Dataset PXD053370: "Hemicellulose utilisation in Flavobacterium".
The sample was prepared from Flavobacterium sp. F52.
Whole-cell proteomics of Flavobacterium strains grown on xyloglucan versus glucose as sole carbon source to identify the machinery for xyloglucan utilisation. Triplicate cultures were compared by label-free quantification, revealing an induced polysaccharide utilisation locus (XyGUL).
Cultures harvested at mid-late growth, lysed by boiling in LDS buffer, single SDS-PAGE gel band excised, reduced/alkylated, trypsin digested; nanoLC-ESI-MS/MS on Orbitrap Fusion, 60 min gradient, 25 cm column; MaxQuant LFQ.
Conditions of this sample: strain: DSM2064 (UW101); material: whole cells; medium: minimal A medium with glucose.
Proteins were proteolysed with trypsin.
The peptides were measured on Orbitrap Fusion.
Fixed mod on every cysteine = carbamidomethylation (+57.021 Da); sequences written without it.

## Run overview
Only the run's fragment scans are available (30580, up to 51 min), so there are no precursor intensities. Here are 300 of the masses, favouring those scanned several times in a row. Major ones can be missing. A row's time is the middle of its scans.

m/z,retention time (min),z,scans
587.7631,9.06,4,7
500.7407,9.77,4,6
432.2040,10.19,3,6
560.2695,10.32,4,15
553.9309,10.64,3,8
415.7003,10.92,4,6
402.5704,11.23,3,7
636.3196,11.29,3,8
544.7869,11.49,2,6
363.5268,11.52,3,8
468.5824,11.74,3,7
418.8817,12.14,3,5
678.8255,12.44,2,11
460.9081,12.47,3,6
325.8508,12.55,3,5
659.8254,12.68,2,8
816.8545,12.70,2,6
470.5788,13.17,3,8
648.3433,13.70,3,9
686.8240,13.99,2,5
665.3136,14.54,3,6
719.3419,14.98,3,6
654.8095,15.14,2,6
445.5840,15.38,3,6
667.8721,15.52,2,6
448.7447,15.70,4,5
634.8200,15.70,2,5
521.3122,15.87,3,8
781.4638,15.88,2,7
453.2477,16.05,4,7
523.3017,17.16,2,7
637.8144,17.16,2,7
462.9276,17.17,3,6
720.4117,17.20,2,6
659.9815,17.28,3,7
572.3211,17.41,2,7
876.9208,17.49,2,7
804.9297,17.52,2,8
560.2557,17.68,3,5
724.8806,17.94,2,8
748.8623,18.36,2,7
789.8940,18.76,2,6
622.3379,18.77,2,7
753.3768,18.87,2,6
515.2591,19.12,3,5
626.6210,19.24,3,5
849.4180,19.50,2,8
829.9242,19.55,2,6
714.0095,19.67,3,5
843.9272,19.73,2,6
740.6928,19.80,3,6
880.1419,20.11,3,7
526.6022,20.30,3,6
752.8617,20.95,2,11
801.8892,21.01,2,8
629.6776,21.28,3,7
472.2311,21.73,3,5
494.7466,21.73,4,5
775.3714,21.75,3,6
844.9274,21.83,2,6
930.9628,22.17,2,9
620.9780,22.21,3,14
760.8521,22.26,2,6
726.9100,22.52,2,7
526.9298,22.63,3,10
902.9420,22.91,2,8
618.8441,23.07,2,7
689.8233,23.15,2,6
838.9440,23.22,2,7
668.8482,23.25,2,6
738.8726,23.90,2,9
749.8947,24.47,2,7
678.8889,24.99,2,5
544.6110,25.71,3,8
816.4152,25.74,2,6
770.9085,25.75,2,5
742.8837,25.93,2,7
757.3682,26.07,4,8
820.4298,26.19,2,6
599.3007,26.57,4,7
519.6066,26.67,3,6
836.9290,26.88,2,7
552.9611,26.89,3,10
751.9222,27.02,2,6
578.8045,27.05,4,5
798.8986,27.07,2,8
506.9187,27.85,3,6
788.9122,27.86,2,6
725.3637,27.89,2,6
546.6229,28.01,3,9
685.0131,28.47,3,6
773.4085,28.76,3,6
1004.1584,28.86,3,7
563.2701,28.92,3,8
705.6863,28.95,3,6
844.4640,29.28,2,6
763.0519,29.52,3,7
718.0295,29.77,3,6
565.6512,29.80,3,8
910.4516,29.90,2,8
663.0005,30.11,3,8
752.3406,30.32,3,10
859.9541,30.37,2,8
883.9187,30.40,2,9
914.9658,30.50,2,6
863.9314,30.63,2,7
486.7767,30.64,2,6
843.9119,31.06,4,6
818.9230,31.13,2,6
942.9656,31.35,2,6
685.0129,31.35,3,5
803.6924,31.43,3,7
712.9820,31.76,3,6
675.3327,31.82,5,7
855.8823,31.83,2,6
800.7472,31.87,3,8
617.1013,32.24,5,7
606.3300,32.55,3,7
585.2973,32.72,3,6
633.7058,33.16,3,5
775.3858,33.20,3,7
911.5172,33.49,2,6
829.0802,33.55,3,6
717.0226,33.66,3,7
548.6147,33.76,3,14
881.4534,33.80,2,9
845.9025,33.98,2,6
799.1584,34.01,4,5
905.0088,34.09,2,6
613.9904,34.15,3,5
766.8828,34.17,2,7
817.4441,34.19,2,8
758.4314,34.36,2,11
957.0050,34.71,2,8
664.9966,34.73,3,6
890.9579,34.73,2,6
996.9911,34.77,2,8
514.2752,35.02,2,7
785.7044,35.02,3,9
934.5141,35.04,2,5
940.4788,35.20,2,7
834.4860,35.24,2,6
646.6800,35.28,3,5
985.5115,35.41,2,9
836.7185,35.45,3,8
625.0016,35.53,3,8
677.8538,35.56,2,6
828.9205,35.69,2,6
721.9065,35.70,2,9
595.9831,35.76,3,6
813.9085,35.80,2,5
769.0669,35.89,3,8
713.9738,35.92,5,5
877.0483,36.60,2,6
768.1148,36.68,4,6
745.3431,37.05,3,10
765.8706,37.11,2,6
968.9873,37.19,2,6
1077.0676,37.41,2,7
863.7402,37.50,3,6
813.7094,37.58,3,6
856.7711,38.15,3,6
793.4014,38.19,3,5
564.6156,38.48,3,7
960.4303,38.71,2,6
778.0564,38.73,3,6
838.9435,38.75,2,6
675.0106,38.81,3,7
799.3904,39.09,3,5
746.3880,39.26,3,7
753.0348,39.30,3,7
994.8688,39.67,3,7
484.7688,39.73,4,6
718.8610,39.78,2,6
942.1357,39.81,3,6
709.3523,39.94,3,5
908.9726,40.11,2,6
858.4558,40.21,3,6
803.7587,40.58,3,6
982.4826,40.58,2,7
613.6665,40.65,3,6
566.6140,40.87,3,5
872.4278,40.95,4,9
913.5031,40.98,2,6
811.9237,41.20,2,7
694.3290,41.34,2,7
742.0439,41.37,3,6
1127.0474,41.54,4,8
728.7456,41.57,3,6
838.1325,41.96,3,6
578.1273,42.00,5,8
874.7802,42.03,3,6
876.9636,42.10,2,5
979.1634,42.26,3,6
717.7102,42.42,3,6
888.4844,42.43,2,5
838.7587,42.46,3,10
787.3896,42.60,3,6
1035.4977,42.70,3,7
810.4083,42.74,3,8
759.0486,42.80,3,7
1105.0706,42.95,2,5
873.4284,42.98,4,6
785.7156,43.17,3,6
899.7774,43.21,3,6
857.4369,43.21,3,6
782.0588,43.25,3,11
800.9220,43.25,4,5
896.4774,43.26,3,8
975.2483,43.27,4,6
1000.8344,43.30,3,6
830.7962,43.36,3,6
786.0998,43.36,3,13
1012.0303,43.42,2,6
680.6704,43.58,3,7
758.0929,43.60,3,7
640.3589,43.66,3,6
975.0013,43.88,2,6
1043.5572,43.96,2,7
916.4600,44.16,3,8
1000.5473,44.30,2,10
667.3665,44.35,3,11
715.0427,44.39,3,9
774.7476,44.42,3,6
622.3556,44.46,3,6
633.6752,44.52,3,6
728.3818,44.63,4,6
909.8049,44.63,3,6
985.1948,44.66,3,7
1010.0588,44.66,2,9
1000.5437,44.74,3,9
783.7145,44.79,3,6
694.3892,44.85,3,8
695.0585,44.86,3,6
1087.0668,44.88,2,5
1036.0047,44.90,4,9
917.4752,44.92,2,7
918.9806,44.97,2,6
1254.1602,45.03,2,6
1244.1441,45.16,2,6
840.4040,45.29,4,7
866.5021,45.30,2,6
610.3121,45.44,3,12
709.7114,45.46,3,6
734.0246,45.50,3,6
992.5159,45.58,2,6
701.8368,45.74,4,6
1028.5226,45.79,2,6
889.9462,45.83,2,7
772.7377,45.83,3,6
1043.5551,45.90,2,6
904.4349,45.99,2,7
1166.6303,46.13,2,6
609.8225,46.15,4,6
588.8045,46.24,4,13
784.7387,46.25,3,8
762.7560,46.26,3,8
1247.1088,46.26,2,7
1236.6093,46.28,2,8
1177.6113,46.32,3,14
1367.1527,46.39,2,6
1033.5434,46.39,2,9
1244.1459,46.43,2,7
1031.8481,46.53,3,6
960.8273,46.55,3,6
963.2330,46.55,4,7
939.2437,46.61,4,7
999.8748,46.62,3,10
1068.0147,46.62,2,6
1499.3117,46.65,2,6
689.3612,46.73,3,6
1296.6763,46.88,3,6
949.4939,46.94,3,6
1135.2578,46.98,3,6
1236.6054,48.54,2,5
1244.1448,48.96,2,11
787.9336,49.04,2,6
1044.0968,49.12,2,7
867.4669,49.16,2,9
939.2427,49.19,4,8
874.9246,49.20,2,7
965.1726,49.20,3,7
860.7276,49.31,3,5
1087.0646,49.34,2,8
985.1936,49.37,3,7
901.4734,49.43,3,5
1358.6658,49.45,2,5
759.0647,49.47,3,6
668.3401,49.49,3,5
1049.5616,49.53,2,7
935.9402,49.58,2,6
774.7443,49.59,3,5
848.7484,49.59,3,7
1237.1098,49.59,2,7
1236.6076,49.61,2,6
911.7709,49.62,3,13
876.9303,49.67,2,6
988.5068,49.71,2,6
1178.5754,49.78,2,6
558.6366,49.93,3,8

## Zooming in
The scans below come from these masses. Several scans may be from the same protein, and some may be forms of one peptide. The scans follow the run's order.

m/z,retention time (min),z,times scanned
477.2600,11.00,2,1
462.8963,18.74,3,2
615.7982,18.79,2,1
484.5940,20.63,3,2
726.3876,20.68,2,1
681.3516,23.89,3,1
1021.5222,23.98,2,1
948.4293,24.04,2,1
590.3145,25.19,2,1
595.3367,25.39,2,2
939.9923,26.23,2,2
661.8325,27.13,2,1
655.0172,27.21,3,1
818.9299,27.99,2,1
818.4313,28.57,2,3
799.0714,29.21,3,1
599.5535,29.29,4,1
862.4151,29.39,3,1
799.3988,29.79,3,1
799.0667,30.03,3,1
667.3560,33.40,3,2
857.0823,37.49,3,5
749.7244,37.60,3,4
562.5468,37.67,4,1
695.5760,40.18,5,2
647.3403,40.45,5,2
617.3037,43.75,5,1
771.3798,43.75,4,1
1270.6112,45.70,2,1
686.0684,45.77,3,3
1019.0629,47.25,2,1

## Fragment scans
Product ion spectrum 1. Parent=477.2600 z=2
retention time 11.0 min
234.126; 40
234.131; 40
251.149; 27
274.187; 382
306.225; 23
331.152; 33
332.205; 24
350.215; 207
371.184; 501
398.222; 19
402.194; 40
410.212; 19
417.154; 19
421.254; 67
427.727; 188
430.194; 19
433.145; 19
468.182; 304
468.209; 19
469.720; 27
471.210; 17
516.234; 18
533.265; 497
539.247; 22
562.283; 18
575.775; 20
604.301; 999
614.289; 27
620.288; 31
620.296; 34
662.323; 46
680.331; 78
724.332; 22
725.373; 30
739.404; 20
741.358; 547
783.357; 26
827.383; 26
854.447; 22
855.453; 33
Best candidate: VLHAGSDVR
Match confidence: 99%
Source protein: Bifunctional aconitate hydratase 2/2-methylisocitrate dehydratase (NU08_1187, A0A444W1I3, Flavobacterium anhuiense)
Peak identities: y6 = 604.301 | y7 = 741.358 | y7^2 = 371.184 | y5 = 533.265 | y2 = 274.187 | b3 = 350.215 | y8^2 = 427.727 | b7 = 680.331 | b4 = 421.254 | b7-H2O = 662.323 | int. LH = 251.149 | b3-H2O = 332.205 | y7-NH3 = 724.332 | y8 = 854.447 | y5-NH3 = 516.234

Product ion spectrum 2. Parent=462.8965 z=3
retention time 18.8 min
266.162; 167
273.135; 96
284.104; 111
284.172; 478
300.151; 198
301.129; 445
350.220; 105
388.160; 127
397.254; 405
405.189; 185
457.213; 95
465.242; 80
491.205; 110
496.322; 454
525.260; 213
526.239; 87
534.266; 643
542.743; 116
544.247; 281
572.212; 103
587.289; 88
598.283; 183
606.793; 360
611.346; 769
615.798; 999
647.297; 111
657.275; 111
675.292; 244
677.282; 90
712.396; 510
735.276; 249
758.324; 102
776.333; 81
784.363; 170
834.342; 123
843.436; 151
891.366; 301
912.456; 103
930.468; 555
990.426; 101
Best candidate: GVYHSMTDVIHK
Match confidence: 99%
Source protein: Bifunctional aconitate hydratase 2/2-methylisocitrate dehydratase (NU08_1187, A0A444W1I3, Flavobacterium anhuiense)
Peak identities: y10^2 = 615.798 | y5 = 611.346 | y9^2 = 534.266 | y8 = 930.468 | y6 = 712.396 | y2 = 284.172 | y4 = 496.322 | int. YH = 301.129 | y3 = 397.254 | y10-H2O^2 = 606.793 | b8 = 891.366 | b5 = 544.247 | b6 = 675.292 | y9-H2O^2 = 525.260 | y2-H2O = 266.162 | y7 = 843.436 | int. YHS = 388.160 | a6 = 647.297 | b6-H2O = 657.275 | y8-H2O = 912.456 | b7-H2O = 758.324 | b9 = 990.426 | int. YH-CO = 273.135 | b4 = 457.213 | b5-H2O = 526.239 | b7 = 776.333 | int. DVIH = 465.242

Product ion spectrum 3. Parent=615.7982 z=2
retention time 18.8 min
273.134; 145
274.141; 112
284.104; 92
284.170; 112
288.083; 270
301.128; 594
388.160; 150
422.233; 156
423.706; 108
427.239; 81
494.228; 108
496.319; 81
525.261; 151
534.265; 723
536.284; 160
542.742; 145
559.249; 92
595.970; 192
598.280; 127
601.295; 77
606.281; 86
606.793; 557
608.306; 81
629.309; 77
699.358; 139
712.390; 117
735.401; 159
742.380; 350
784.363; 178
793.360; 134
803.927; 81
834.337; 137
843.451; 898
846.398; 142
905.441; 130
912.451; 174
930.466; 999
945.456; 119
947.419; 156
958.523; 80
Relative to scan 2, this peptide measures about 156.09 Da lighter. The peaks in common include scan 2's y2, y4, y6, y7, y8 and y9^2. Shifted by that mass: scan 2's b4 to 301.128 (b2 here), b5 to 388.160 (b3 here), b9 to 834.337 (b7 here).
Best candidate: YHSMTDVIHK
Match confidence: 99%
Source protein: Bifunctional aconitate hydratase 2/2-methylisocitrate dehydratase (NU08_1187, A0A444W1I3, Flavobacterium anhuiense)
Peak identities: y8 = 930.466 | y7 = 843.451 | y9^2 = 534.265 | b2 = 301.128 | parent-H2O^2 = 606.793 | y8-H2O = 912.451 | b8 = 947.419 | y9-H2O^2 = 525.261 | b3 = 388.160 | a2 = 273.134 | b9^2 = 542.742 | b7 = 834.337 | y6 = 712.390 | y2 = 284.170 | y4 = 496.319

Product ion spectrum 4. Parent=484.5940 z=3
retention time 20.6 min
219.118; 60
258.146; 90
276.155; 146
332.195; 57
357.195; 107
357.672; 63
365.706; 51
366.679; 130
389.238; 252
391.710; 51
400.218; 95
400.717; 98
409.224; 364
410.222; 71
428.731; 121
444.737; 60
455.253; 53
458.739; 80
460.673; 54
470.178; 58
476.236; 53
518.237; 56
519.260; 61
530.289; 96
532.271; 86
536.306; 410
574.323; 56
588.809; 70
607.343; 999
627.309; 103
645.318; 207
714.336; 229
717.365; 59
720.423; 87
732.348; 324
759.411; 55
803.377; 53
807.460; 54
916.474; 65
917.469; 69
Best candidate: SGKKEDSIAFLEK
Match confidence: 99%
Source protein: Cystathionine gamma-lyase (NU08_1694, A0A444W0Z2, Flavobacterium anhuiense)
Peak identities: y5 = 607.343 | y4 = 536.306 | b7 = 732.348 | y3 = 389.238 | b7-H2O = 714.336 | b6 = 645.318 | y2 = 276.155 | b7^2 = 366.679 | b6-H2O = 627.309 | b5 = 530.289 | y2-H2O = 258.146 | y6 = 720.423 | b10^2 = 532.271 | b9^2 = 458.739 | b11^2 = 588.809 | b9 = 916.474 | b7-H2O^2 = 357.672 | int. IAF = 332.195 | y7 = 807.460

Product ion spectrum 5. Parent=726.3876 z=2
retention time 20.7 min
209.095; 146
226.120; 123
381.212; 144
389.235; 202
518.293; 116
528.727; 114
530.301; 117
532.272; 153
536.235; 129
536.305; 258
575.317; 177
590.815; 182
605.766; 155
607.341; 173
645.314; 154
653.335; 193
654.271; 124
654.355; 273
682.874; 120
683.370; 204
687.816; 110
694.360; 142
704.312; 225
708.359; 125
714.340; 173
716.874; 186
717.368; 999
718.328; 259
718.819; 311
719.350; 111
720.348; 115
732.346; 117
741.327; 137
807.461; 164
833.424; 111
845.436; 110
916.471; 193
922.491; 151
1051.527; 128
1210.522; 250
Same neutral mass as scan 4, at another charge and at about the same time. Recurring here: scan 4's b6, b7, b9, b10^2, y3, y4, y5 and y7.
Best candidate: SGKKEDSIAFLEK
Match confidence: 99%
Source protein: Cystathionine gamma-lyase (NU08_1694, A0A444W0Z2, Flavobacterium anhuiense)
Peak identities: y11^2 = 654.355 | y4 = 536.305 | y3 = 389.235 | b12^2 = 653.335 | b9 = 916.471 | y5 = 607.341 | b7-H2O = 714.340 | y7 = 807.461 | b6 = 645.314 | b10^2 = 532.272 | y8 = 922.491 | y9 = 1051.527 | y12^2 = 682.874 | b5 = 530.301 | b7 = 732.346 | y4-H2O = 518.293 | b8 = 845.436

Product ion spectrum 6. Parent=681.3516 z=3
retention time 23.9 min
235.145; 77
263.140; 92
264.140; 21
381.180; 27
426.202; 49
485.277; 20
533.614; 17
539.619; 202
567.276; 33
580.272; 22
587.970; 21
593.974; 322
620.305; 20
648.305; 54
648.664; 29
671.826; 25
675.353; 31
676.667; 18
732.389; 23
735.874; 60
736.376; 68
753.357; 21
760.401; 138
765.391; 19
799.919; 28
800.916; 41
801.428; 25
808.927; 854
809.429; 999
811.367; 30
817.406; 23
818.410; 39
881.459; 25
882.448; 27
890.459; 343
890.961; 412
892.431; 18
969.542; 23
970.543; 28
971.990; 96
Best candidate: VYYPGLENHPFHEIAKK
Match confidence: 90%
Source protein: Cystathionine gamma-lyase (NU08_1694, A0A444W0Z2, Flavobacterium anhuiense)
Peak identities: y14^2 isotope = 809.429 | y14^2 = 808.927 | y15^2 isotope = 890.961 | y15^2 = 890.459 | y15^3 = 593.974 | y14^3 = 539.619 | y13^2 = 760.401 | y16^2 = 971.990 | b2 = 263.140 | a2 = 235.145 | int. PGLENH = 648.305 | b3 = 426.202 | y11^2 = 675.353 | y14-H2O^2 = 799.919 | y8 isotope = 970.543 | y15-H2O^2 = 881.459 | y8 = 969.542 | b5 = 580.272 | y8^2 = 485.277

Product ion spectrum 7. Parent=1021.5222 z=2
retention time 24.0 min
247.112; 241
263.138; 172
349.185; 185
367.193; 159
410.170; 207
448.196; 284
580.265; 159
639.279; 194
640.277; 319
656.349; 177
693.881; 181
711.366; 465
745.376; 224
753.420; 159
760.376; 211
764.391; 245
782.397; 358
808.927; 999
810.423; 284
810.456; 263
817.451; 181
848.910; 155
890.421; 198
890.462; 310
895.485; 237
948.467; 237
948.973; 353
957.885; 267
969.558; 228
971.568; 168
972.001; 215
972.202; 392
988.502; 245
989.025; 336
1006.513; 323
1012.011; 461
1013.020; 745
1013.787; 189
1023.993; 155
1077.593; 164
The same neutral mass as scan 6, in a different charge state and at about the same time. The peaks in common include scan 6's b2, b5, y8, y14^2, y15^2 and y16^2.
Best candidate: VYYPGLENHPFHEIAKK
Match confidence: 90%
Source protein: Cystathionine gamma-lyase (NU08_1694, A0A444W0Z2, Flavobacterium anhuiense)
Peak identities: y14^2 = 808.927 | parent-NH3^2 = 1013.020 | b16^2 isotope = 948.973 | y15^2 = 890.462 | b16^2 = 948.467 | y8 = 969.558 | y16^2 = 972.001 | b2 = 263.138 | b5 = 580.265 | b14^2 = 848.910

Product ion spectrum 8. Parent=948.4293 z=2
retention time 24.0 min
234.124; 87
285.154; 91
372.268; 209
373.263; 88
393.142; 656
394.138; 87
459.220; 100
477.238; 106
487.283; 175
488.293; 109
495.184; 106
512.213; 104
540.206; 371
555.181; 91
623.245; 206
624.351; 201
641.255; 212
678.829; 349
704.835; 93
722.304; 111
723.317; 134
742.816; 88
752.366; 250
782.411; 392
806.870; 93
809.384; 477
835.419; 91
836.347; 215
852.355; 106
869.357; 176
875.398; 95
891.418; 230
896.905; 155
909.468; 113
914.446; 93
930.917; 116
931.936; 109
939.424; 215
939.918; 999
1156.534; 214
Best candidate: DYNFTVENMSAHDKPK
Match confidence: 98%
Peak identities: parent-NH3^2 = 939.918 | b3 = 393.142 | y14^2 = 809.384 | y7 = 782.411 | b4 = 540.206 | y12^2 = 678.829 | y13^2 = 752.366 | parent-H2O^2 = 939.424 | y10 = 1156.534 | b5 = 641.255 | b5-H2O = 623.245 | y5 = 624.351 | b7 = 869.357 | y4 = 487.283 | b6-H2O = 722.304 | a4 = 512.213

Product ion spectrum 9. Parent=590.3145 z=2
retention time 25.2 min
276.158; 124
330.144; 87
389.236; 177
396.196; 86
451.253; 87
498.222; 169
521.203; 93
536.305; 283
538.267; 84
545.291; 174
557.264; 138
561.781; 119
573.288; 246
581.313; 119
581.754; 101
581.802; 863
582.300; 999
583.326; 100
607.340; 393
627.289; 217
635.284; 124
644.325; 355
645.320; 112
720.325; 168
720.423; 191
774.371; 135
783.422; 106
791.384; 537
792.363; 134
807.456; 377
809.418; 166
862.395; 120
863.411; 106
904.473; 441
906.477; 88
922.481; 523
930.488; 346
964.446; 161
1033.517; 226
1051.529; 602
Relative to scan 4, this peptide measures about 272.15 Da lighter. Recurring here: that scan's y2, y3, y4, y5, y6 and y7. Shifted by that mass, divided by the ion's charge: that scan's b9 to 644.325 (b6 here), b10^2 to 396.196 (b7^2 here).
Best candidate: KEDSIAFLEK
Match confidence: 99%
Source protein: Cystathionine gamma-lyase (NU08_1694, A0A444W0Z2, Flavobacterium anhuiense)
Peak identities: parent-NH3^2 isotope = 582.300 | parent-NH3^2 = 581.802 | y9 = 1051.529 | b7 = 791.384 | y8 = 922.481 | b8 = 904.473 | y5 = 607.340 | y7 = 807.456 | b6 = 644.325 | y4 = 536.305 | b5 = 573.288 | b9 = 1033.517 | b6-NH3 = 627.289 | y6 = 720.423 | y3 = 389.236 | a5 = 545.291 | b7-NH3 = 774.371 | y2 = 276.158 | parent-H2O^2 = 581.313 | b7^2 = 396.196

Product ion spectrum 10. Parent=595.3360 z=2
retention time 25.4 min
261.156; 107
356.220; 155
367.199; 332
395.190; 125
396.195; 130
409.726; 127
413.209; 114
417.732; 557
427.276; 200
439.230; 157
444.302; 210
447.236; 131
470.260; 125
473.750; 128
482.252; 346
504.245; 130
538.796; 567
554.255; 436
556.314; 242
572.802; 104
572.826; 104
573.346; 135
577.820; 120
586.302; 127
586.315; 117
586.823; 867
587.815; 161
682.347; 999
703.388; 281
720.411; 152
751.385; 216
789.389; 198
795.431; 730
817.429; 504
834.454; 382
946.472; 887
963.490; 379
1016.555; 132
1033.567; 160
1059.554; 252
Best candidate: LIENFEIRR
Match confidence: 99%
Peak identities: y7-NH3 = 946.472 | parent-NH3^2 = 586.823 | y8^2 = 538.796 | y6^2 = 417.732 | y6-NH3 = 817.429 | y6 = 834.454 | y7 = 963.490 | y7^2 = 482.252 | y5-NH3 = 703.388 | y8-NH3 = 1059.554 | y4-NH3 = 556.314 | y3 = 444.302 | y3-NH3 = 427.276 | b3 = 356.220 | y5 = 720.411 | y4 = 573.346 | int. IENF = 504.245 | b4 = 470.260

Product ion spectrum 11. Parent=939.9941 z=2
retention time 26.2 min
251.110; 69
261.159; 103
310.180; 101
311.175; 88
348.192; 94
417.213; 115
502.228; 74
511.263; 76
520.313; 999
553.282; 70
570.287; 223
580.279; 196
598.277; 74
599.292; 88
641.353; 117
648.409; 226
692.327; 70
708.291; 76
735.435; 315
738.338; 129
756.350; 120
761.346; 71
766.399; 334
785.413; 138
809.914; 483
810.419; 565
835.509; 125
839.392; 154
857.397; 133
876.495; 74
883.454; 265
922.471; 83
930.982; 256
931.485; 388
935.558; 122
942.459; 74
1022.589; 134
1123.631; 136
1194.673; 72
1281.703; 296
Best candidate: LFSSYSATSTVSKPIYK
Match confidence: 99%
Peak identities: y4 = 520.313 | y15^2 isotope = 810.419 | y15^2 = 809.914 | parent-NH3^2 = 931.485 | y14^2 = 766.399 | y6 = 735.435 | y12 = 1281.703 | y16^2 = 883.454 | parent-H2O^2 = 930.982 | y5 = 648.409 | a5 = 570.287 | b5-H2O = 580.279 | b8-H2O = 839.392 | b15^2 = 785.413 | y10 = 1123.631 | y9 = 1022.589 | b8 = 857.397 | b7-H2O = 738.338 | y8 = 935.558 | b7 = 756.350 | y12^2 = 641.353 | b4-H2O = 417.213 | b2 = 261.159 | y2 = 310.180 | b3 = 348.192 | b5 = 598.277 | y11 = 1194.673

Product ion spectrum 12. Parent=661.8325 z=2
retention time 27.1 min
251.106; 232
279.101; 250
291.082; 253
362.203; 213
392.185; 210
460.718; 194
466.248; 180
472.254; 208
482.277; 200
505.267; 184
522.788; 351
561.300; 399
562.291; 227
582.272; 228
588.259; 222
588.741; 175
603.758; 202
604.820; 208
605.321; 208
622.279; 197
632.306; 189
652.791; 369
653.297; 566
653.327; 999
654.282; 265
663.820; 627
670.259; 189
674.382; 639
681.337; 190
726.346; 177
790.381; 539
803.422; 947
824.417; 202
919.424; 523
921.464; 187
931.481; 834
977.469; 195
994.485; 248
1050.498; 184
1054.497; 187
Best candidate: DYIQEIEERK
Match confidence: 50%
Next best: DYLQEIEERK [50%]
Mass alone cannot separate the I and L versions.
Source protein: Bifunctional aconitate hydratase 2/2-methylisocitrate dehydratase (NU08_1187, A0A444W1I3, Flavobacterium anhuiense)
Peak identities for the leading candidate: parent-NH3^2 = 653.327 | y6 = 803.422 | y7 = 931.481 | y5 = 674.382 | y4 = 561.300 | y8^2 = 522.788 | b2 = 279.101 | a2 = 251.106 | b3 = 392.185 | y7^2 = 466.248

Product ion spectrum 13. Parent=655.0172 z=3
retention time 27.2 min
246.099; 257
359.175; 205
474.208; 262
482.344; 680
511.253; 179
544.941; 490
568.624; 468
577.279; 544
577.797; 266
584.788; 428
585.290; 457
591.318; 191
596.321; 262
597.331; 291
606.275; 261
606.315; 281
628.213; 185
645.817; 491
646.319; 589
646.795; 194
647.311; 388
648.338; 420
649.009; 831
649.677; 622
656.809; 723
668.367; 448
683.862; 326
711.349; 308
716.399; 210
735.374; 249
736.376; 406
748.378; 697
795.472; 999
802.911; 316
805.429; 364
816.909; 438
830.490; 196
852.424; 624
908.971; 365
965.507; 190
Best candidate: RILVPTDFSEHAEHALK
Match confidence: 99%
Peak identities: b7 = 795.472 | parent-H2O^3 = 649.009 | b13^2 = 748.378 | b4 = 482.344 | b15^2 = 852.424 | y10^2 isotope = 585.290 | y6 = 668.367 | b14^2 = 816.909 | y10^2 = 584.788 | b11^2 = 648.338 | b16^2 = 908.971 | y7 = 805.429 | b12^2 = 683.862 | y5 = 597.331 | y9^2 = 511.253

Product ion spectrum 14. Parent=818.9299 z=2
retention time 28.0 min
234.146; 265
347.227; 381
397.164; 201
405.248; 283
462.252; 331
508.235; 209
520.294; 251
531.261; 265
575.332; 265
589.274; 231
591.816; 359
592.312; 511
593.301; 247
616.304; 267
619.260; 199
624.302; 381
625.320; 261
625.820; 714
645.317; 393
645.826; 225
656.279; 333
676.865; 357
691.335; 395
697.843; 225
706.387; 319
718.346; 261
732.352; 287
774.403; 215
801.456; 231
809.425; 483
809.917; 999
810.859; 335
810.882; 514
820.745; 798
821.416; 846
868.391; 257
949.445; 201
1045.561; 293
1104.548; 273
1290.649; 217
Best candidate: KLYNGDQELIDISK isolated at M+1
Match confidence: 55%
Source protein: a variant or close relative of Bifunctional aconitate hydratase 2/2-methylisocitrate dehydratase (NU08_1187, A0A444W1I3, Flavobacterium anhuiense), if the peptide is right
Peak identities: parent-NH3^2 = 809.917 | parent-H2O^2 = 809.425 | b6 = 691.335 | b11^2 = 645.317 | y3 = 347.227 | y4 = 462.252 | b3 = 405.248 | y11^2 = 616.304 | y2 = 234.146 | b9^2 = 531.261 | y5 = 575.332 | y12^2 = 697.843
Probable second peptide in the scan: VGEGIHLTLNENSVR (2+), giving b6 = 593.301 | b7 = 706.387 | y6 = 718.346 | y9 = 1045.561

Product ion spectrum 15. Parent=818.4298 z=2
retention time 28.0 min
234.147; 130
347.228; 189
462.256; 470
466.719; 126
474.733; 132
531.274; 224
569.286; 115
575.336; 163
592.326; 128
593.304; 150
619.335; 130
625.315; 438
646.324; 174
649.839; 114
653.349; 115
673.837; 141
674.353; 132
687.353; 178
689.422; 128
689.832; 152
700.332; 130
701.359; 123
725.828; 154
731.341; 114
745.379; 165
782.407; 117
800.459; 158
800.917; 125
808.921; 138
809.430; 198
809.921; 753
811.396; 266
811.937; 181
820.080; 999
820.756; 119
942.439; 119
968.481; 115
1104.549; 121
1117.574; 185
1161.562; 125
Best candidate: KLYNGDQELIDISK
Match confidence: 70%
Next best: KLYNGDQELIDLSK [25%]
Mass alone cannot separate the I and L versions.
Source protein: a variant or close relative of Bifunctional aconitate hydratase 2/2-methylisocitrate dehydratase (NU08_1187, A0A444W1I3, Flavobacterium anhuiense)
Peak identities for the leading candidate: parent-NH3^2 = 809.921 | y4 = 462.256 | b9^2 = 531.274 | parent-H2O^2 = 809.430 | y3 = 347.228 | y10 = 1117.574 | b13^2 = 745.379 | y5 = 575.336 | b8^2 = 474.733 | y2 = 234.147

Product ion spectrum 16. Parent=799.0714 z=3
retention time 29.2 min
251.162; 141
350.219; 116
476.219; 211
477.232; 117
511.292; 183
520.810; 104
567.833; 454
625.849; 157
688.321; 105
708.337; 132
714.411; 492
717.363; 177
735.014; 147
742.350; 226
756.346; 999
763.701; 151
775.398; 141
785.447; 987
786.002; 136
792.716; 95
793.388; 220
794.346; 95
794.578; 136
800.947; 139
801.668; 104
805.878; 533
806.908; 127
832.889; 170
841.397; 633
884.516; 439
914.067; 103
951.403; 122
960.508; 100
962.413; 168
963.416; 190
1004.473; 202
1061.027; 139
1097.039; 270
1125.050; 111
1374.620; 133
Best candidate: GRFDQIGENEDLHVAPSAALAGK
Match confidence: 90%
Peak identities: b13^2 = 756.346 | y9 = 785.447 | b15^2 = 841.397 | b14^2 = 805.878 | y8 = 714.411 | y12^2 = 567.833 | y10 = 884.516 | parent-NH3^3 = 793.388 | b4 = 476.219 | b19^2 = 1004.473 | y11^2 = 511.292 | b6 = 717.363 | b15-NH3^2 = 832.889 | b20^2 = 1061.027 | b12 = 1374.620 | int. LHV = 350.219 | b22^2 = 1125.050

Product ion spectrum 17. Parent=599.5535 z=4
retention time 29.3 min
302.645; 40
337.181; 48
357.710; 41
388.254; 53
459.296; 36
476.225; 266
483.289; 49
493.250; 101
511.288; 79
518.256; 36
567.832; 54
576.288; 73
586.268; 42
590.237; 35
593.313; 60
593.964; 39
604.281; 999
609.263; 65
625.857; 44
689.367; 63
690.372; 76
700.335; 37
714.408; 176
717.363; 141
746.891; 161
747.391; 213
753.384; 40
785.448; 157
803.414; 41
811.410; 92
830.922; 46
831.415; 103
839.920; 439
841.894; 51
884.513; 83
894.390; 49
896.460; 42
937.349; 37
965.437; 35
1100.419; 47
The same neutral mass as scan 16, in a different charge state and at about the same time. The peaks in common include that scan's b4, b6, y8, y9, y10, y11^2 and y12^2.
Best candidate: GRFDQIGENEDLHVAPSAALAGK
Match confidence: 99%
Peak identities: b5 = 604.281 | y17^2 = 839.920 | b4 = 476.225 | y15^2 isotope = 747.391 | y8 = 714.408 | y15^2 = 746.891 | y9 = 785.448 | b6 = 717.363 | y17-NH3^2 = 831.415 | y16^2 = 811.410 | y10 = 884.513 | y11^2 = 511.288 | a5 = 576.288 | a6 = 689.367 | y12^2 = 567.832 | y4 = 388.254 | y17-H2O^2 = 830.922 | b5-H2O = 586.268 | y18^2 = 896.460 | y8^2 = 357.710 | b5^2 = 302.645 | b6-NH3 = 700.335 | y5 = 459.296

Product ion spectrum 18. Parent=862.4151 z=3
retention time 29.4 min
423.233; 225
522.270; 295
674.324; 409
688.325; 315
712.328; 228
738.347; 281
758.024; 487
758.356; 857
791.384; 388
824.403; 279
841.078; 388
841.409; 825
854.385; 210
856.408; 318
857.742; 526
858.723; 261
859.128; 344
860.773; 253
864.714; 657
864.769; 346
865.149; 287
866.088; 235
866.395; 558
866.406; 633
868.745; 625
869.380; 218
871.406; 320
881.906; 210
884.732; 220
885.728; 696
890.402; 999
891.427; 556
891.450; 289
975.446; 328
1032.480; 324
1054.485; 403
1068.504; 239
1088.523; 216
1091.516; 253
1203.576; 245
Best candidate: DVVHATQAQM(ox)LHQFGGENVFQGR
Match confidence: 60%
Source protein: a variant or close relative of Bifunctional aconitate hydratase 2/2-methylisocitrate dehydratase (NU08_1187, A0A444W1I3, Flavobacterium anhuiense), if the peptide is right
Peak identities: y20^3 isotope = 758.356 | parent-CH4SO^3 isotope = 841.409 | y20^3 = 758.024 | b12^2 = 674.324 | parent-CH4SO^3 = 841.078 | y18^2 = 1032.480 | parent-H2O^3 = 856.408 | y12^2 = 688.325 | b5 = 522.270 | b13^2 = 738.347

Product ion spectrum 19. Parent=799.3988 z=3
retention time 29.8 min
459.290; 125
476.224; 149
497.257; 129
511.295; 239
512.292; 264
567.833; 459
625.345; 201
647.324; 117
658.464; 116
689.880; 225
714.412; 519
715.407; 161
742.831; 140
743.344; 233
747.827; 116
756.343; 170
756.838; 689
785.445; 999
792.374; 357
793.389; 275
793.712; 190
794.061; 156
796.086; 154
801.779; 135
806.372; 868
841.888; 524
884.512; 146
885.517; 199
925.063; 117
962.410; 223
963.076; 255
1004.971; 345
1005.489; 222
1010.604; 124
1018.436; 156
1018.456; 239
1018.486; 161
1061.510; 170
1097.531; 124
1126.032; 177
Compared with scan 16, this peptide measures about 0.98 Da heavier. Recurring here: scan 16's b4, y8, y9, y10, y11^2 and y12^2. Shifted by that mass, divided by the ion's charge: scan 16's b13^2 to 756.838, b14^2 to 806.372, b15^2 to 841.888, b19^2 to 1004.971, b20^2 to 1061.510.
Best candidate: GRFDQIGEN(deam)EDLHVAPSAALAGK
Match confidence: 85%
Next best: GRFDQ(deam)IGENEDLHVAPSAALAGK [10%]
Positional isomers that this scan does not fully resolve.
Peak identities for the leading candidate: y9 = 785.445 | b14^2 = 806.372 | b13^2 = 756.838 | b15^2 = 841.888 | y8 = 714.412 | y12^2 = 567.833 | b19^2 = 1004.971 | parent-H2O^3 = 793.389 | y11^2 = 511.295 | b9 = 1018.456 | y13^2 = 625.345 | parent-NH3^3 = 793.712 | b20^2 = 1061.510 | y20^2 = 1018.486 | b4 = 476.224 | y10 = 884.512 | y5 = 459.290 | b13-H2O^2 = 747.827

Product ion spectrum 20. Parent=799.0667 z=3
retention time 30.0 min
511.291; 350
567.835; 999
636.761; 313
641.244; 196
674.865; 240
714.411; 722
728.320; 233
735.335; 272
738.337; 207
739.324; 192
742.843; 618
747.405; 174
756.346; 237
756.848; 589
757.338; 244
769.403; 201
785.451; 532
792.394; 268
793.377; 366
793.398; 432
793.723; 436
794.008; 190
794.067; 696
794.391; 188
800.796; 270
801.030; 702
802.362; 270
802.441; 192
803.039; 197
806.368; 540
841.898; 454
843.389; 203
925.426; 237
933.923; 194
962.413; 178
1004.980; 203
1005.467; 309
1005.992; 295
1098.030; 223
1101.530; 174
The same neutral mass as scan 17, at another charge. Recurring here: that scan's y8, y9, y11^2 and y12^2.
Best candidate: GRFDQIGENEDLHVAPSAALAGK
Match confidence: 60%
Peak identities: y12^2 = 567.835 | y8 = 714.411 | y9 = 785.451 | parent-NH3^3 = 793.398 | y11^2 = 511.291 | b13^2 = 756.346

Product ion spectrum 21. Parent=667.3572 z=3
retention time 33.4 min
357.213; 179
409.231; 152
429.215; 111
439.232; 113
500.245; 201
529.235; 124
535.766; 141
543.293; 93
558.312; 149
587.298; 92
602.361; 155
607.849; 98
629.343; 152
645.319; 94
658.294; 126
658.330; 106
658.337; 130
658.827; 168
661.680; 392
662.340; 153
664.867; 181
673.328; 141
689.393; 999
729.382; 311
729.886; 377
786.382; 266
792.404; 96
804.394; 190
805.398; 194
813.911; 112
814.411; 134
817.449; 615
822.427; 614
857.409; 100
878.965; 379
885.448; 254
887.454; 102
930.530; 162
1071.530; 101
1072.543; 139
Best candidate: DKLWENVNALQSGLKER
Match confidence: 99%
Peak identities: y6 = 689.393 | y7 = 817.449 | y14^2 = 822.427 | parent-NH3^3 = 661.680 | y15^2 = 878.965 | y13^2 isotope = 729.886 | y13^2 = 729.382 | b6 = 786.382 | b7 = 885.448 | b8^2 = 500.245 | y12^2 = 664.867 | b3 = 357.213 | y8 = 930.530 | y5 = 602.361 | y7^2 = 409.231 | y10^2 = 558.312 | b9^2 = 535.766 | y14-NH3^2 isotope = 814.411 | int. WENV = 529.235 | y14-NH3^2 = 813.911 | int. LWE = 429.215 | y11^2 = 607.849 | b4 = 543.293

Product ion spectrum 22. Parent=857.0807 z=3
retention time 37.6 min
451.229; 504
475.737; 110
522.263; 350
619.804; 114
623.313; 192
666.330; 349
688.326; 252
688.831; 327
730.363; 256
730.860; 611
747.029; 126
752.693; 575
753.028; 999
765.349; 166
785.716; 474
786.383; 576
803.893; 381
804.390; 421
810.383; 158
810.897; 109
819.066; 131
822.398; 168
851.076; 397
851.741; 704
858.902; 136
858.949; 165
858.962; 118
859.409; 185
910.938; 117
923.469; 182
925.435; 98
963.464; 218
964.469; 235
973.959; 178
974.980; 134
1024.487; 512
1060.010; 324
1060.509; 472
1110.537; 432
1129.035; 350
Best candidate: DVVHATQAQMLHQFGGENVFQGR
Match confidence: 90%
Source protein: a variant or close relative of Bifunctional aconitate hydratase 2/2-methylisocitrate dehydratase (NU08_1187, A0A444W1I3, Flavobacterium anhuiense)
Peak identities: y20^3 isotope = 753.028 | y20^3 = 752.693 | y18^2 = 1024.487 | b4 = 451.229 | y21^3 = 785.716 | y19^2 isotope = 1060.509 | y10 = 1110.537 | b8-H2O = 804.390 | parent-H2O^3 = 851.076 | b14^2 = 803.893 | b5 = 522.263 | b12^2 = 666.330 | y12^2 isotope = 688.831 | y19^2 = 1060.010 | b13^2 = 730.363 | y12^2 = 688.326 | y9 isotope = 964.469 | y9 = 963.464 | b6 = 623.313 | y17^2 = 973.959 | b8 = 822.398 | y14^2 = 810.383 | y11^2 = 619.804 | b9^2 = 475.737 | b17^2 = 925.435

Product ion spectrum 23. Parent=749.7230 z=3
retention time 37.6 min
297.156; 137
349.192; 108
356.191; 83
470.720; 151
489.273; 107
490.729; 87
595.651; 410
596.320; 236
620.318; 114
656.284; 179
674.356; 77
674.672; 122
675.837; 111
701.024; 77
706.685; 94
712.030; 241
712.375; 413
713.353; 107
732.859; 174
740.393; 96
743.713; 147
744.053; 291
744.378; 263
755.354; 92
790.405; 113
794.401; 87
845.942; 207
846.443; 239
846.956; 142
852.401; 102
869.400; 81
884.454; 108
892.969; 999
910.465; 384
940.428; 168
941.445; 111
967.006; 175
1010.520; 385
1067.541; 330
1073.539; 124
Best candidate: INSLEILNKLEEKDMQSSR
Match confidence: 90%
Peak identities: y17^2 = 1010.520 | y15^2 = 910.465 | y18^2 = 1067.541 | parent-NH3^3 = 744.053 | y18^3 = 712.030 | y14^2 isotope = 846.443 | y14^2 = 845.942 | y16^2 = 967.006 | y12^2 = 732.859 | b3-H2O = 297.156 | y11^2 = 675.837 | y8^2 = 490.729

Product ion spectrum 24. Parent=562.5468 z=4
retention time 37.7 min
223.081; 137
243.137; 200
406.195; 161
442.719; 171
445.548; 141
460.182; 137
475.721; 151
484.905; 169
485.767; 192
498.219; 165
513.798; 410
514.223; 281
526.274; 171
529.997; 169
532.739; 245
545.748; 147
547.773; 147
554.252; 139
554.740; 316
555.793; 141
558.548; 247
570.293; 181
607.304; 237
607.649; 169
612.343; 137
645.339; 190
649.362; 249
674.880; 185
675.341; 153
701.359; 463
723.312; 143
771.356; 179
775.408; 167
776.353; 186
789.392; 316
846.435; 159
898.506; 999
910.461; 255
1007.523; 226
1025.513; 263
Best candidate: INSLEILNKLEEKDMQSSR
Match confidence: 60%
Peak identities: y13^2 = 789.392 | y15^2 = 910.461 | y15^3 = 607.304 | y6 = 723.312

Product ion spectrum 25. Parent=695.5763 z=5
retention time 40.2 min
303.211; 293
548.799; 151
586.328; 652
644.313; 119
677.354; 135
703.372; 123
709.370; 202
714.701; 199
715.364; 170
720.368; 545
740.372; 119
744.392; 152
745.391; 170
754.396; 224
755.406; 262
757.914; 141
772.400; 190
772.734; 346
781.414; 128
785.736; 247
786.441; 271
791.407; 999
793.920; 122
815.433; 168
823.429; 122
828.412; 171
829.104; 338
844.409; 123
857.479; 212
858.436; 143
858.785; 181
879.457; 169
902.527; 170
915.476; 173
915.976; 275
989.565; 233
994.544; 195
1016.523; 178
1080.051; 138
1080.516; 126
Best candidate: LKVFTLAESLGGVESLANHPALMTHASIPADKR
Match confidence: 90%
Source protein: Cystathionine gamma-lyase (NU08_1694, A0A444W0Z2, Flavobacterium anhuiense)
Peak identities: y23^3 = 791.407 | y5 = 586.328 | y20^3 = 720.368 | y22^3 isotope = 772.734 | y24^3 = 829.104 | y2 = 303.211 | y17^2 isotope = 915.976 | y7 = 786.441 | b9 = 989.565 | y14^2 = 754.396 | y8 = 857.479 | y9 = 994.544 | y22^3 = 772.400 | y17^2 = 915.476 | y14-H2O^2 = 745.391 | b8 = 902.527 | b15-NH3^2 = 757.914 | y20^2 = 1080.051 | y19^3 = 677.354

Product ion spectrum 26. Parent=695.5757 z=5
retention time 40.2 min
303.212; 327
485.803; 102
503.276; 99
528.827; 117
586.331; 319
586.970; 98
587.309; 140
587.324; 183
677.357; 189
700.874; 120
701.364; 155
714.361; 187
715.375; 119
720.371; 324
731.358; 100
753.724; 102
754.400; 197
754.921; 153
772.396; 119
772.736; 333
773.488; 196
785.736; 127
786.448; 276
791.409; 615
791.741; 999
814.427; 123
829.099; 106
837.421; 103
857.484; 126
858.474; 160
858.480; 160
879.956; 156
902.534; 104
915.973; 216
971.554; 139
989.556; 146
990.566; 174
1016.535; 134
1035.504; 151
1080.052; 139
Same precursor as scan 25 and at about the same time. Shared peaks include scan 25's y8, y14^2, y19^3, y20^2, y20^3, y22^3, y23^3 and y24^3.
Best candidate: LKVFTLAESLGGVESLANHPALMTHASIPADKR
Match confidence: 90%
Source protein: Cystathionine gamma-lyase (NU08_1694, A0A444W0Z2, Flavobacterium anhuiense)
Peak identities: y23^3 isotope = 791.741 | y23^3 = 791.409 | y2 = 303.212 | y20^3 = 720.371 | y5 = 586.331 | y7 = 786.448 | y14^2 = 754.400 | b7 = 773.488 | y19^3 = 677.357 | b9 isotope = 990.566 | b17^2 = 858.480 | y16^2 = 879.956 | b9 = 989.556 | y16^3 isotope = 587.309 | b9-H2O = 971.554 | y20^2 = 1080.052 | y8 = 857.484 | y15-NH3^2 = 814.427 | y22^3 = 772.396 | y24^3 = 829.099 | b8 = 902.534 | y14^3 = 503.276 | y16^3 = 586.970

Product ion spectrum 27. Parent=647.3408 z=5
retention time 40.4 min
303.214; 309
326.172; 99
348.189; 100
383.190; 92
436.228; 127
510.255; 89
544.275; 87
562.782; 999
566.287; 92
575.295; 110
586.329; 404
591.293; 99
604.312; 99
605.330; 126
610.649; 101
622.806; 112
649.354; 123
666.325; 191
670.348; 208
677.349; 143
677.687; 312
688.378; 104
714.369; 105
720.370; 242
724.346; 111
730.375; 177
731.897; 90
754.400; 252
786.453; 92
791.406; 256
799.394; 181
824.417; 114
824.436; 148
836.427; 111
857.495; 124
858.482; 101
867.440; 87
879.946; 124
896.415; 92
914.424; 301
Against scan 26, the neutral mass is about 241.17 Da lighter. Shared peaks include scan 26's y5, y7, y8, y14^2, y16^2, y19^3, y20^3 and y23^3.
Best candidate: VFTLAESLGGVESLANHPALMTHASIPADKR
Match confidence: 90%
Source protein: Cystathionine gamma-lyase (NU08_1694, A0A444W0Z2, Flavobacterium anhuiense)
Peak identities: y5 = 586.329 | y19^3 isotope = 677.687 | y2 = 303.214 | y23^3 = 791.406 | y14^2 = 754.400 | y20^3 = 720.370 | y12^2 = 670.348 | b7-H2O = 730.375 | y19^3 = 677.349 | int. LANH = 436.228 | y8 = 857.495 | y16^2 = 879.946 | y17^3 = 610.649 | b3 = 348.189 | y7 = 786.453

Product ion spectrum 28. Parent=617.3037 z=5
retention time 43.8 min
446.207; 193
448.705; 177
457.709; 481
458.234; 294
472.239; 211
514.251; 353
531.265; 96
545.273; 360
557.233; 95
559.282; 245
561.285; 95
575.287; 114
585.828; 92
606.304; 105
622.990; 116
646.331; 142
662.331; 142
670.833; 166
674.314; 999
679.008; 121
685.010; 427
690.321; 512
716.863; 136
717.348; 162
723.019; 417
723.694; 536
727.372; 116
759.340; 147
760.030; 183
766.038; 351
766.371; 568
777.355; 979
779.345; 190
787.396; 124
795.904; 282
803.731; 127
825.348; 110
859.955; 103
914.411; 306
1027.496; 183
Best candidate: AMKDVEIEDDAFKHIEAIIHSMTPGER
Match confidence: 99%
Peak identities: b6 = 674.314 | y7 = 777.355 | y20^3 isotope = 766.371 | b19^3 = 723.694 | y6 = 690.321 | y8^2 = 457.709 | y19^3 = 723.019 | b5 = 545.273 | y9^2 = 514.251 | y20^3 = 766.038 | y8 = 914.411 | y4 = 458.234 | y14^2 = 795.904 | y5 = 559.282 | int. KDVE = 472.239 | b4 = 446.207 | y9 = 1027.496 | y8-H2O^2 = 448.705 | y12^2 = 670.833 | y7-H2O = 759.340 | y17^3 = 646.331 | y21^3 = 803.731 | b7 = 787.396 | y13^2 = 727.372 | y15^2 = 859.955

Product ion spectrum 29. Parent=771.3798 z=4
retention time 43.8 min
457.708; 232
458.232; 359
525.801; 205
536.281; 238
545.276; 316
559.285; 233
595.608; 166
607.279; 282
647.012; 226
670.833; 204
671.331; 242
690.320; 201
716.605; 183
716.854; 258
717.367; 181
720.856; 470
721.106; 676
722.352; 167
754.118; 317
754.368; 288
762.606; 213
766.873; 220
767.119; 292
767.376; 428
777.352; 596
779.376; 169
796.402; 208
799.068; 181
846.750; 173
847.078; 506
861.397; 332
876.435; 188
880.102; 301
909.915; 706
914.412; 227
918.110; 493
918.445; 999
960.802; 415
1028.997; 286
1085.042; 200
The same neutral mass as scan 28, at another charge and at about the same time. Shared peaks include scan 28's b5, y4, y5, y6, y7, y8, y8^2 and y12^2.
Best candidate: AMKDVEIEDDAFKHIEAIIHSMTPGER
Match confidence: 90%
Peak identities: y24^3 isotope = 918.445 | y25^4 isotope = 721.106 | y7 = 777.352 | y22^3 isotope = 847.078 | y24^3 = 918.110 | y25^4 = 720.856 | parent-NH3^4 isotope = 767.376 | y25^3 = 960.802 | y4 = 458.232 | b5 = 545.276 | parent-NH3^4 = 767.119 | y12^2 isotope = 671.331 | y5 = 559.285 | y8^2 = 457.708 | y8 = 914.412 | parent-H2O^4 = 766.873 | y12^2 = 670.833 | y6 = 690.320 | b19^2 = 1085.042 | y22^3 = 846.750

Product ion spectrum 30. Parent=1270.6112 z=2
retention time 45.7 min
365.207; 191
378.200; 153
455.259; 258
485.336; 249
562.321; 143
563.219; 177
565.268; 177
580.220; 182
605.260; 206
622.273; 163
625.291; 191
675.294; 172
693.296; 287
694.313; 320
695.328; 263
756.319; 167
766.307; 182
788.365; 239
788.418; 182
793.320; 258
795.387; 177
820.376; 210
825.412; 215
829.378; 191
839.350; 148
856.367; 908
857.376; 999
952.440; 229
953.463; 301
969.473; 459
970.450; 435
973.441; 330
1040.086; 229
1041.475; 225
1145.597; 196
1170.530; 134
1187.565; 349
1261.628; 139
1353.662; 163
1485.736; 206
Best candidate: TIYEDAYIFAPNLYAMGLMTSR
Match confidence: 90%
Peak identities: b7 isotope = 857.376 | b7 = 856.367 | b8 = 969.473 | b10 = 1187.565 | b6 = 693.296 | y7 = 795.387 | b6-H2O = 675.294 | b5 = 622.273 | y12 = 1353.662 | b3 = 378.200 | parent-H2O^2 = 1261.628

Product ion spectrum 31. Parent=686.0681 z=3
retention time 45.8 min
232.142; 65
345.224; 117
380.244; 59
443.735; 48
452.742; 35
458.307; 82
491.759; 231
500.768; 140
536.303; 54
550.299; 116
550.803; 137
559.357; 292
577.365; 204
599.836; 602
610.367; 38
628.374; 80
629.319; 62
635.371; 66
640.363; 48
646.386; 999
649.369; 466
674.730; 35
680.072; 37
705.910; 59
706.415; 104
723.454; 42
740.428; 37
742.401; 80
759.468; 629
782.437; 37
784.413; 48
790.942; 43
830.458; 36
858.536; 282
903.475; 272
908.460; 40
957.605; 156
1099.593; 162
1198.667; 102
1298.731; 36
Best candidate: KGESLLSSTPVVVLSTILGR
Match confidence: 99%
Source protein: Bifunctional aconitate hydratase 2/2-methylisocitrate dehydratase (NU08_1187, A0A444W1I3, Flavobacterium anhuiense)
Peak identities: y6 = 646.386 | y7 = 759.468 | b12^2 = 599.836 | b13^2 = 649.369 | y5 = 559.357 | y8 = 858.536 | b9 = 903.475 | b10-H2O^2 = 491.759 | y11^2 = 577.365 | b11 = 1099.593 | y9 = 957.605 | b10^2 = 500.768 | b11^2 isotope = 550.803 | y3 = 345.224 | b11^2 = 550.299 | y14-NH3^2 = 706.415 | b12 = 1198.667 | y4 = 458.307 | b6 = 628.374 | y2 = 232.142 | b14^2 = 705.910 | y7^2 = 380.244 | b9-NH3^2 = 443.735 | b8-H2O = 784.413 | b13-H2O^2 = 640.363 | b16-H2O^2 = 790.942 | parent-H2O^3 = 680.072 | b15-H2O^2 = 740.428

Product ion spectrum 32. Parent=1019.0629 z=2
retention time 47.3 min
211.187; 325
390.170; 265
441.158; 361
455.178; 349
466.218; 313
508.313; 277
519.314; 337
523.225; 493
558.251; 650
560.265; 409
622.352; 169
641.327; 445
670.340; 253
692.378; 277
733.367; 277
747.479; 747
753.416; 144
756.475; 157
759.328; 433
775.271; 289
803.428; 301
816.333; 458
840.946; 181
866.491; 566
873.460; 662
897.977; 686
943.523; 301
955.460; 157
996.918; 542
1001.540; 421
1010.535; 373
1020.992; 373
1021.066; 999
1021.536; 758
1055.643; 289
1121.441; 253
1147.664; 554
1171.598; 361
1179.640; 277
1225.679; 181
Best candidate: GGPSIEVLLDLALGNDAAIAK
Match confidence: 60%
Source protein: Bifunctional aconitate hydratase 2/2-methylisocitrate dehydratase (NU08_1187, A0A444W1I3, Flavobacterium anhuiense), if the peptide is right
Peak identities: b9 = 866.491 | parent-NH3^2 = 1010.535 | y10 = 943.523 | b8 = 753.416

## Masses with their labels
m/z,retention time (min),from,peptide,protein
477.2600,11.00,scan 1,VLHAGSDVR,Bifunctional aconitate hydratase 2/2-methylisocitrate dehydratase (A0A444W1I3)
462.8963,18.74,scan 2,GVYHSMTDVIHK,Bifunctional aconitate hydratase 2/2-methylisocitrate dehydratase (A0A444W1I3)
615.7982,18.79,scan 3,YHSMTDVIHK,Bifunctional aconitate hydratase 2/2-methylisocitrate dehydratase (A0A444W1I3)
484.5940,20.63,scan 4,SGKKEDSIAFLEK,Cystathionine gamma-lyase (A0A444W0Z2)
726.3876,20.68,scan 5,SGKKEDSIAFLEK,Cystathionine gamma-lyase (A0A444W0Z2)
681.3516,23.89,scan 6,VYYPGLENHPFHEIAKK,Cystathionine gamma-lyase (A0A444W0Z2)
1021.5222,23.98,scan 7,VYYPGLENHPFHEIAKK,Cystathionine gamma-lyase (A0A444W0Z2)
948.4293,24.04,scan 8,DYNFTVENMSAHDKPK,-
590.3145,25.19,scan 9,KEDSIAFLEK,Cystathionine gamma-lyase (A0A444W0Z2)
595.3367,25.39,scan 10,LIENFEIRR,-
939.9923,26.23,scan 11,LFSSYSATSTVSKPIYK,-
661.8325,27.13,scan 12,DYIQEIEERK (I or L uncertain),Bifunctional aconitate hydratase 2/2-methylisocitrate dehydratase (A0A444W1I3)
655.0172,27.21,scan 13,RILVPTDFSEHAEHALK,-
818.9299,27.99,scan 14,KLYNGDQELIDISK isolated at M+1 (uncertain),"a variant or close relative of Bifunctional aconitate hydratase 2/2-methylisocitrate dehydratase (A0A444W1I3), if the peptide is right"
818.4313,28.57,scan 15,KLYNGDQELIDISK (I or L uncertain),a variant or close relative of Bifunctional aconitate hydratase 2/2-methylisocitrate dehydratase (A0A444W1I3)
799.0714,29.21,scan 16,GRFDQIGENEDLHVAPSAALAGK,-
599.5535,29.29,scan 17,GRFDQIGENEDLHVAPSAALAGK,-
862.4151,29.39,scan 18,DVVHATQAQM(ox)LHQFGGENVFQGR (uncertain),"a variant or close relative of Bifunctional aconitate hydratase 2/2-methylisocitrate dehydratase (A0A444W1I3), if the peptide is right"
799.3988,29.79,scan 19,GRFDQIGEN(deam)EDLHVAPSAALAGK (site uncertain),-
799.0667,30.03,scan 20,GRFDQIGENEDLHVAPSAALAGK (uncertain),-
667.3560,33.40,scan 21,DKLWENVNALQSGLKER,-
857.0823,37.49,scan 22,DVVHATQAQMLHQFGGENVFQGR,a variant or close relative of Bifunctional aconitate hydratase 2/2-methylisocitrate dehydratase (A0A444W1I3)
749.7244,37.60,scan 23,INSLEILNKLEEKDMQSSR,-
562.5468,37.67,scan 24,INSLEILNKLEEKDMQSSR (uncertain),-
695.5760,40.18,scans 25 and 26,LKVFTLAESLGGVESLANHPALMTHASIPADKR,Cystathionine gamma-lyase (A0A444W0Z2)
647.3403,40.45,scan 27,VFTLAESLGGVESLANHPALMTHASIPADKR,Cystathionine gamma-lyase (A0A444W0Z2)
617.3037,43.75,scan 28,AMKDVEIEDDAFKHIEAIIHSMTPGER,-
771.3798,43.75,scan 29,AMKDVEIEDDAFKHIEAIIHSMTPGER,-
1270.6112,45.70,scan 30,TIYEDAYIFAPNLYAMGLMTSR,-
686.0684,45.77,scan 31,KGESLLSSTPVVVLSTILGR,Bifunctional aconitate hydratase 2/2-methylisocitrate dehydratase (A0A444W1I3)
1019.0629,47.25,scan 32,GGPSIEVLLDLALGNDAAIAK (uncertain),"Bifunctional aconitate hydratase 2/2-methylisocitrate dehydratase (A0A444W1I3), if the peptide is right"

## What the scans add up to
- Scans 1, 2, 3, 12, 15, 22 and 31: 7 peptides of Bifunctional aconitate hydratase 2/2-methylisocitrate dehydratase (NU08_1187, A0A444W1I3, Flavobacterium anhuiense) or of its close relatives. Scans 14, 18 and 32 may belong here too.
- Scans 4, 5, 6, 7, 9, 25, 26 and 27: 5 peptides of Cystathionine gamma-lyase (NU08_1694, A0A444W0Z2, Flavobacterium anhuiense). These scans cover residues 273-289 and 304-349 of its 380 residues.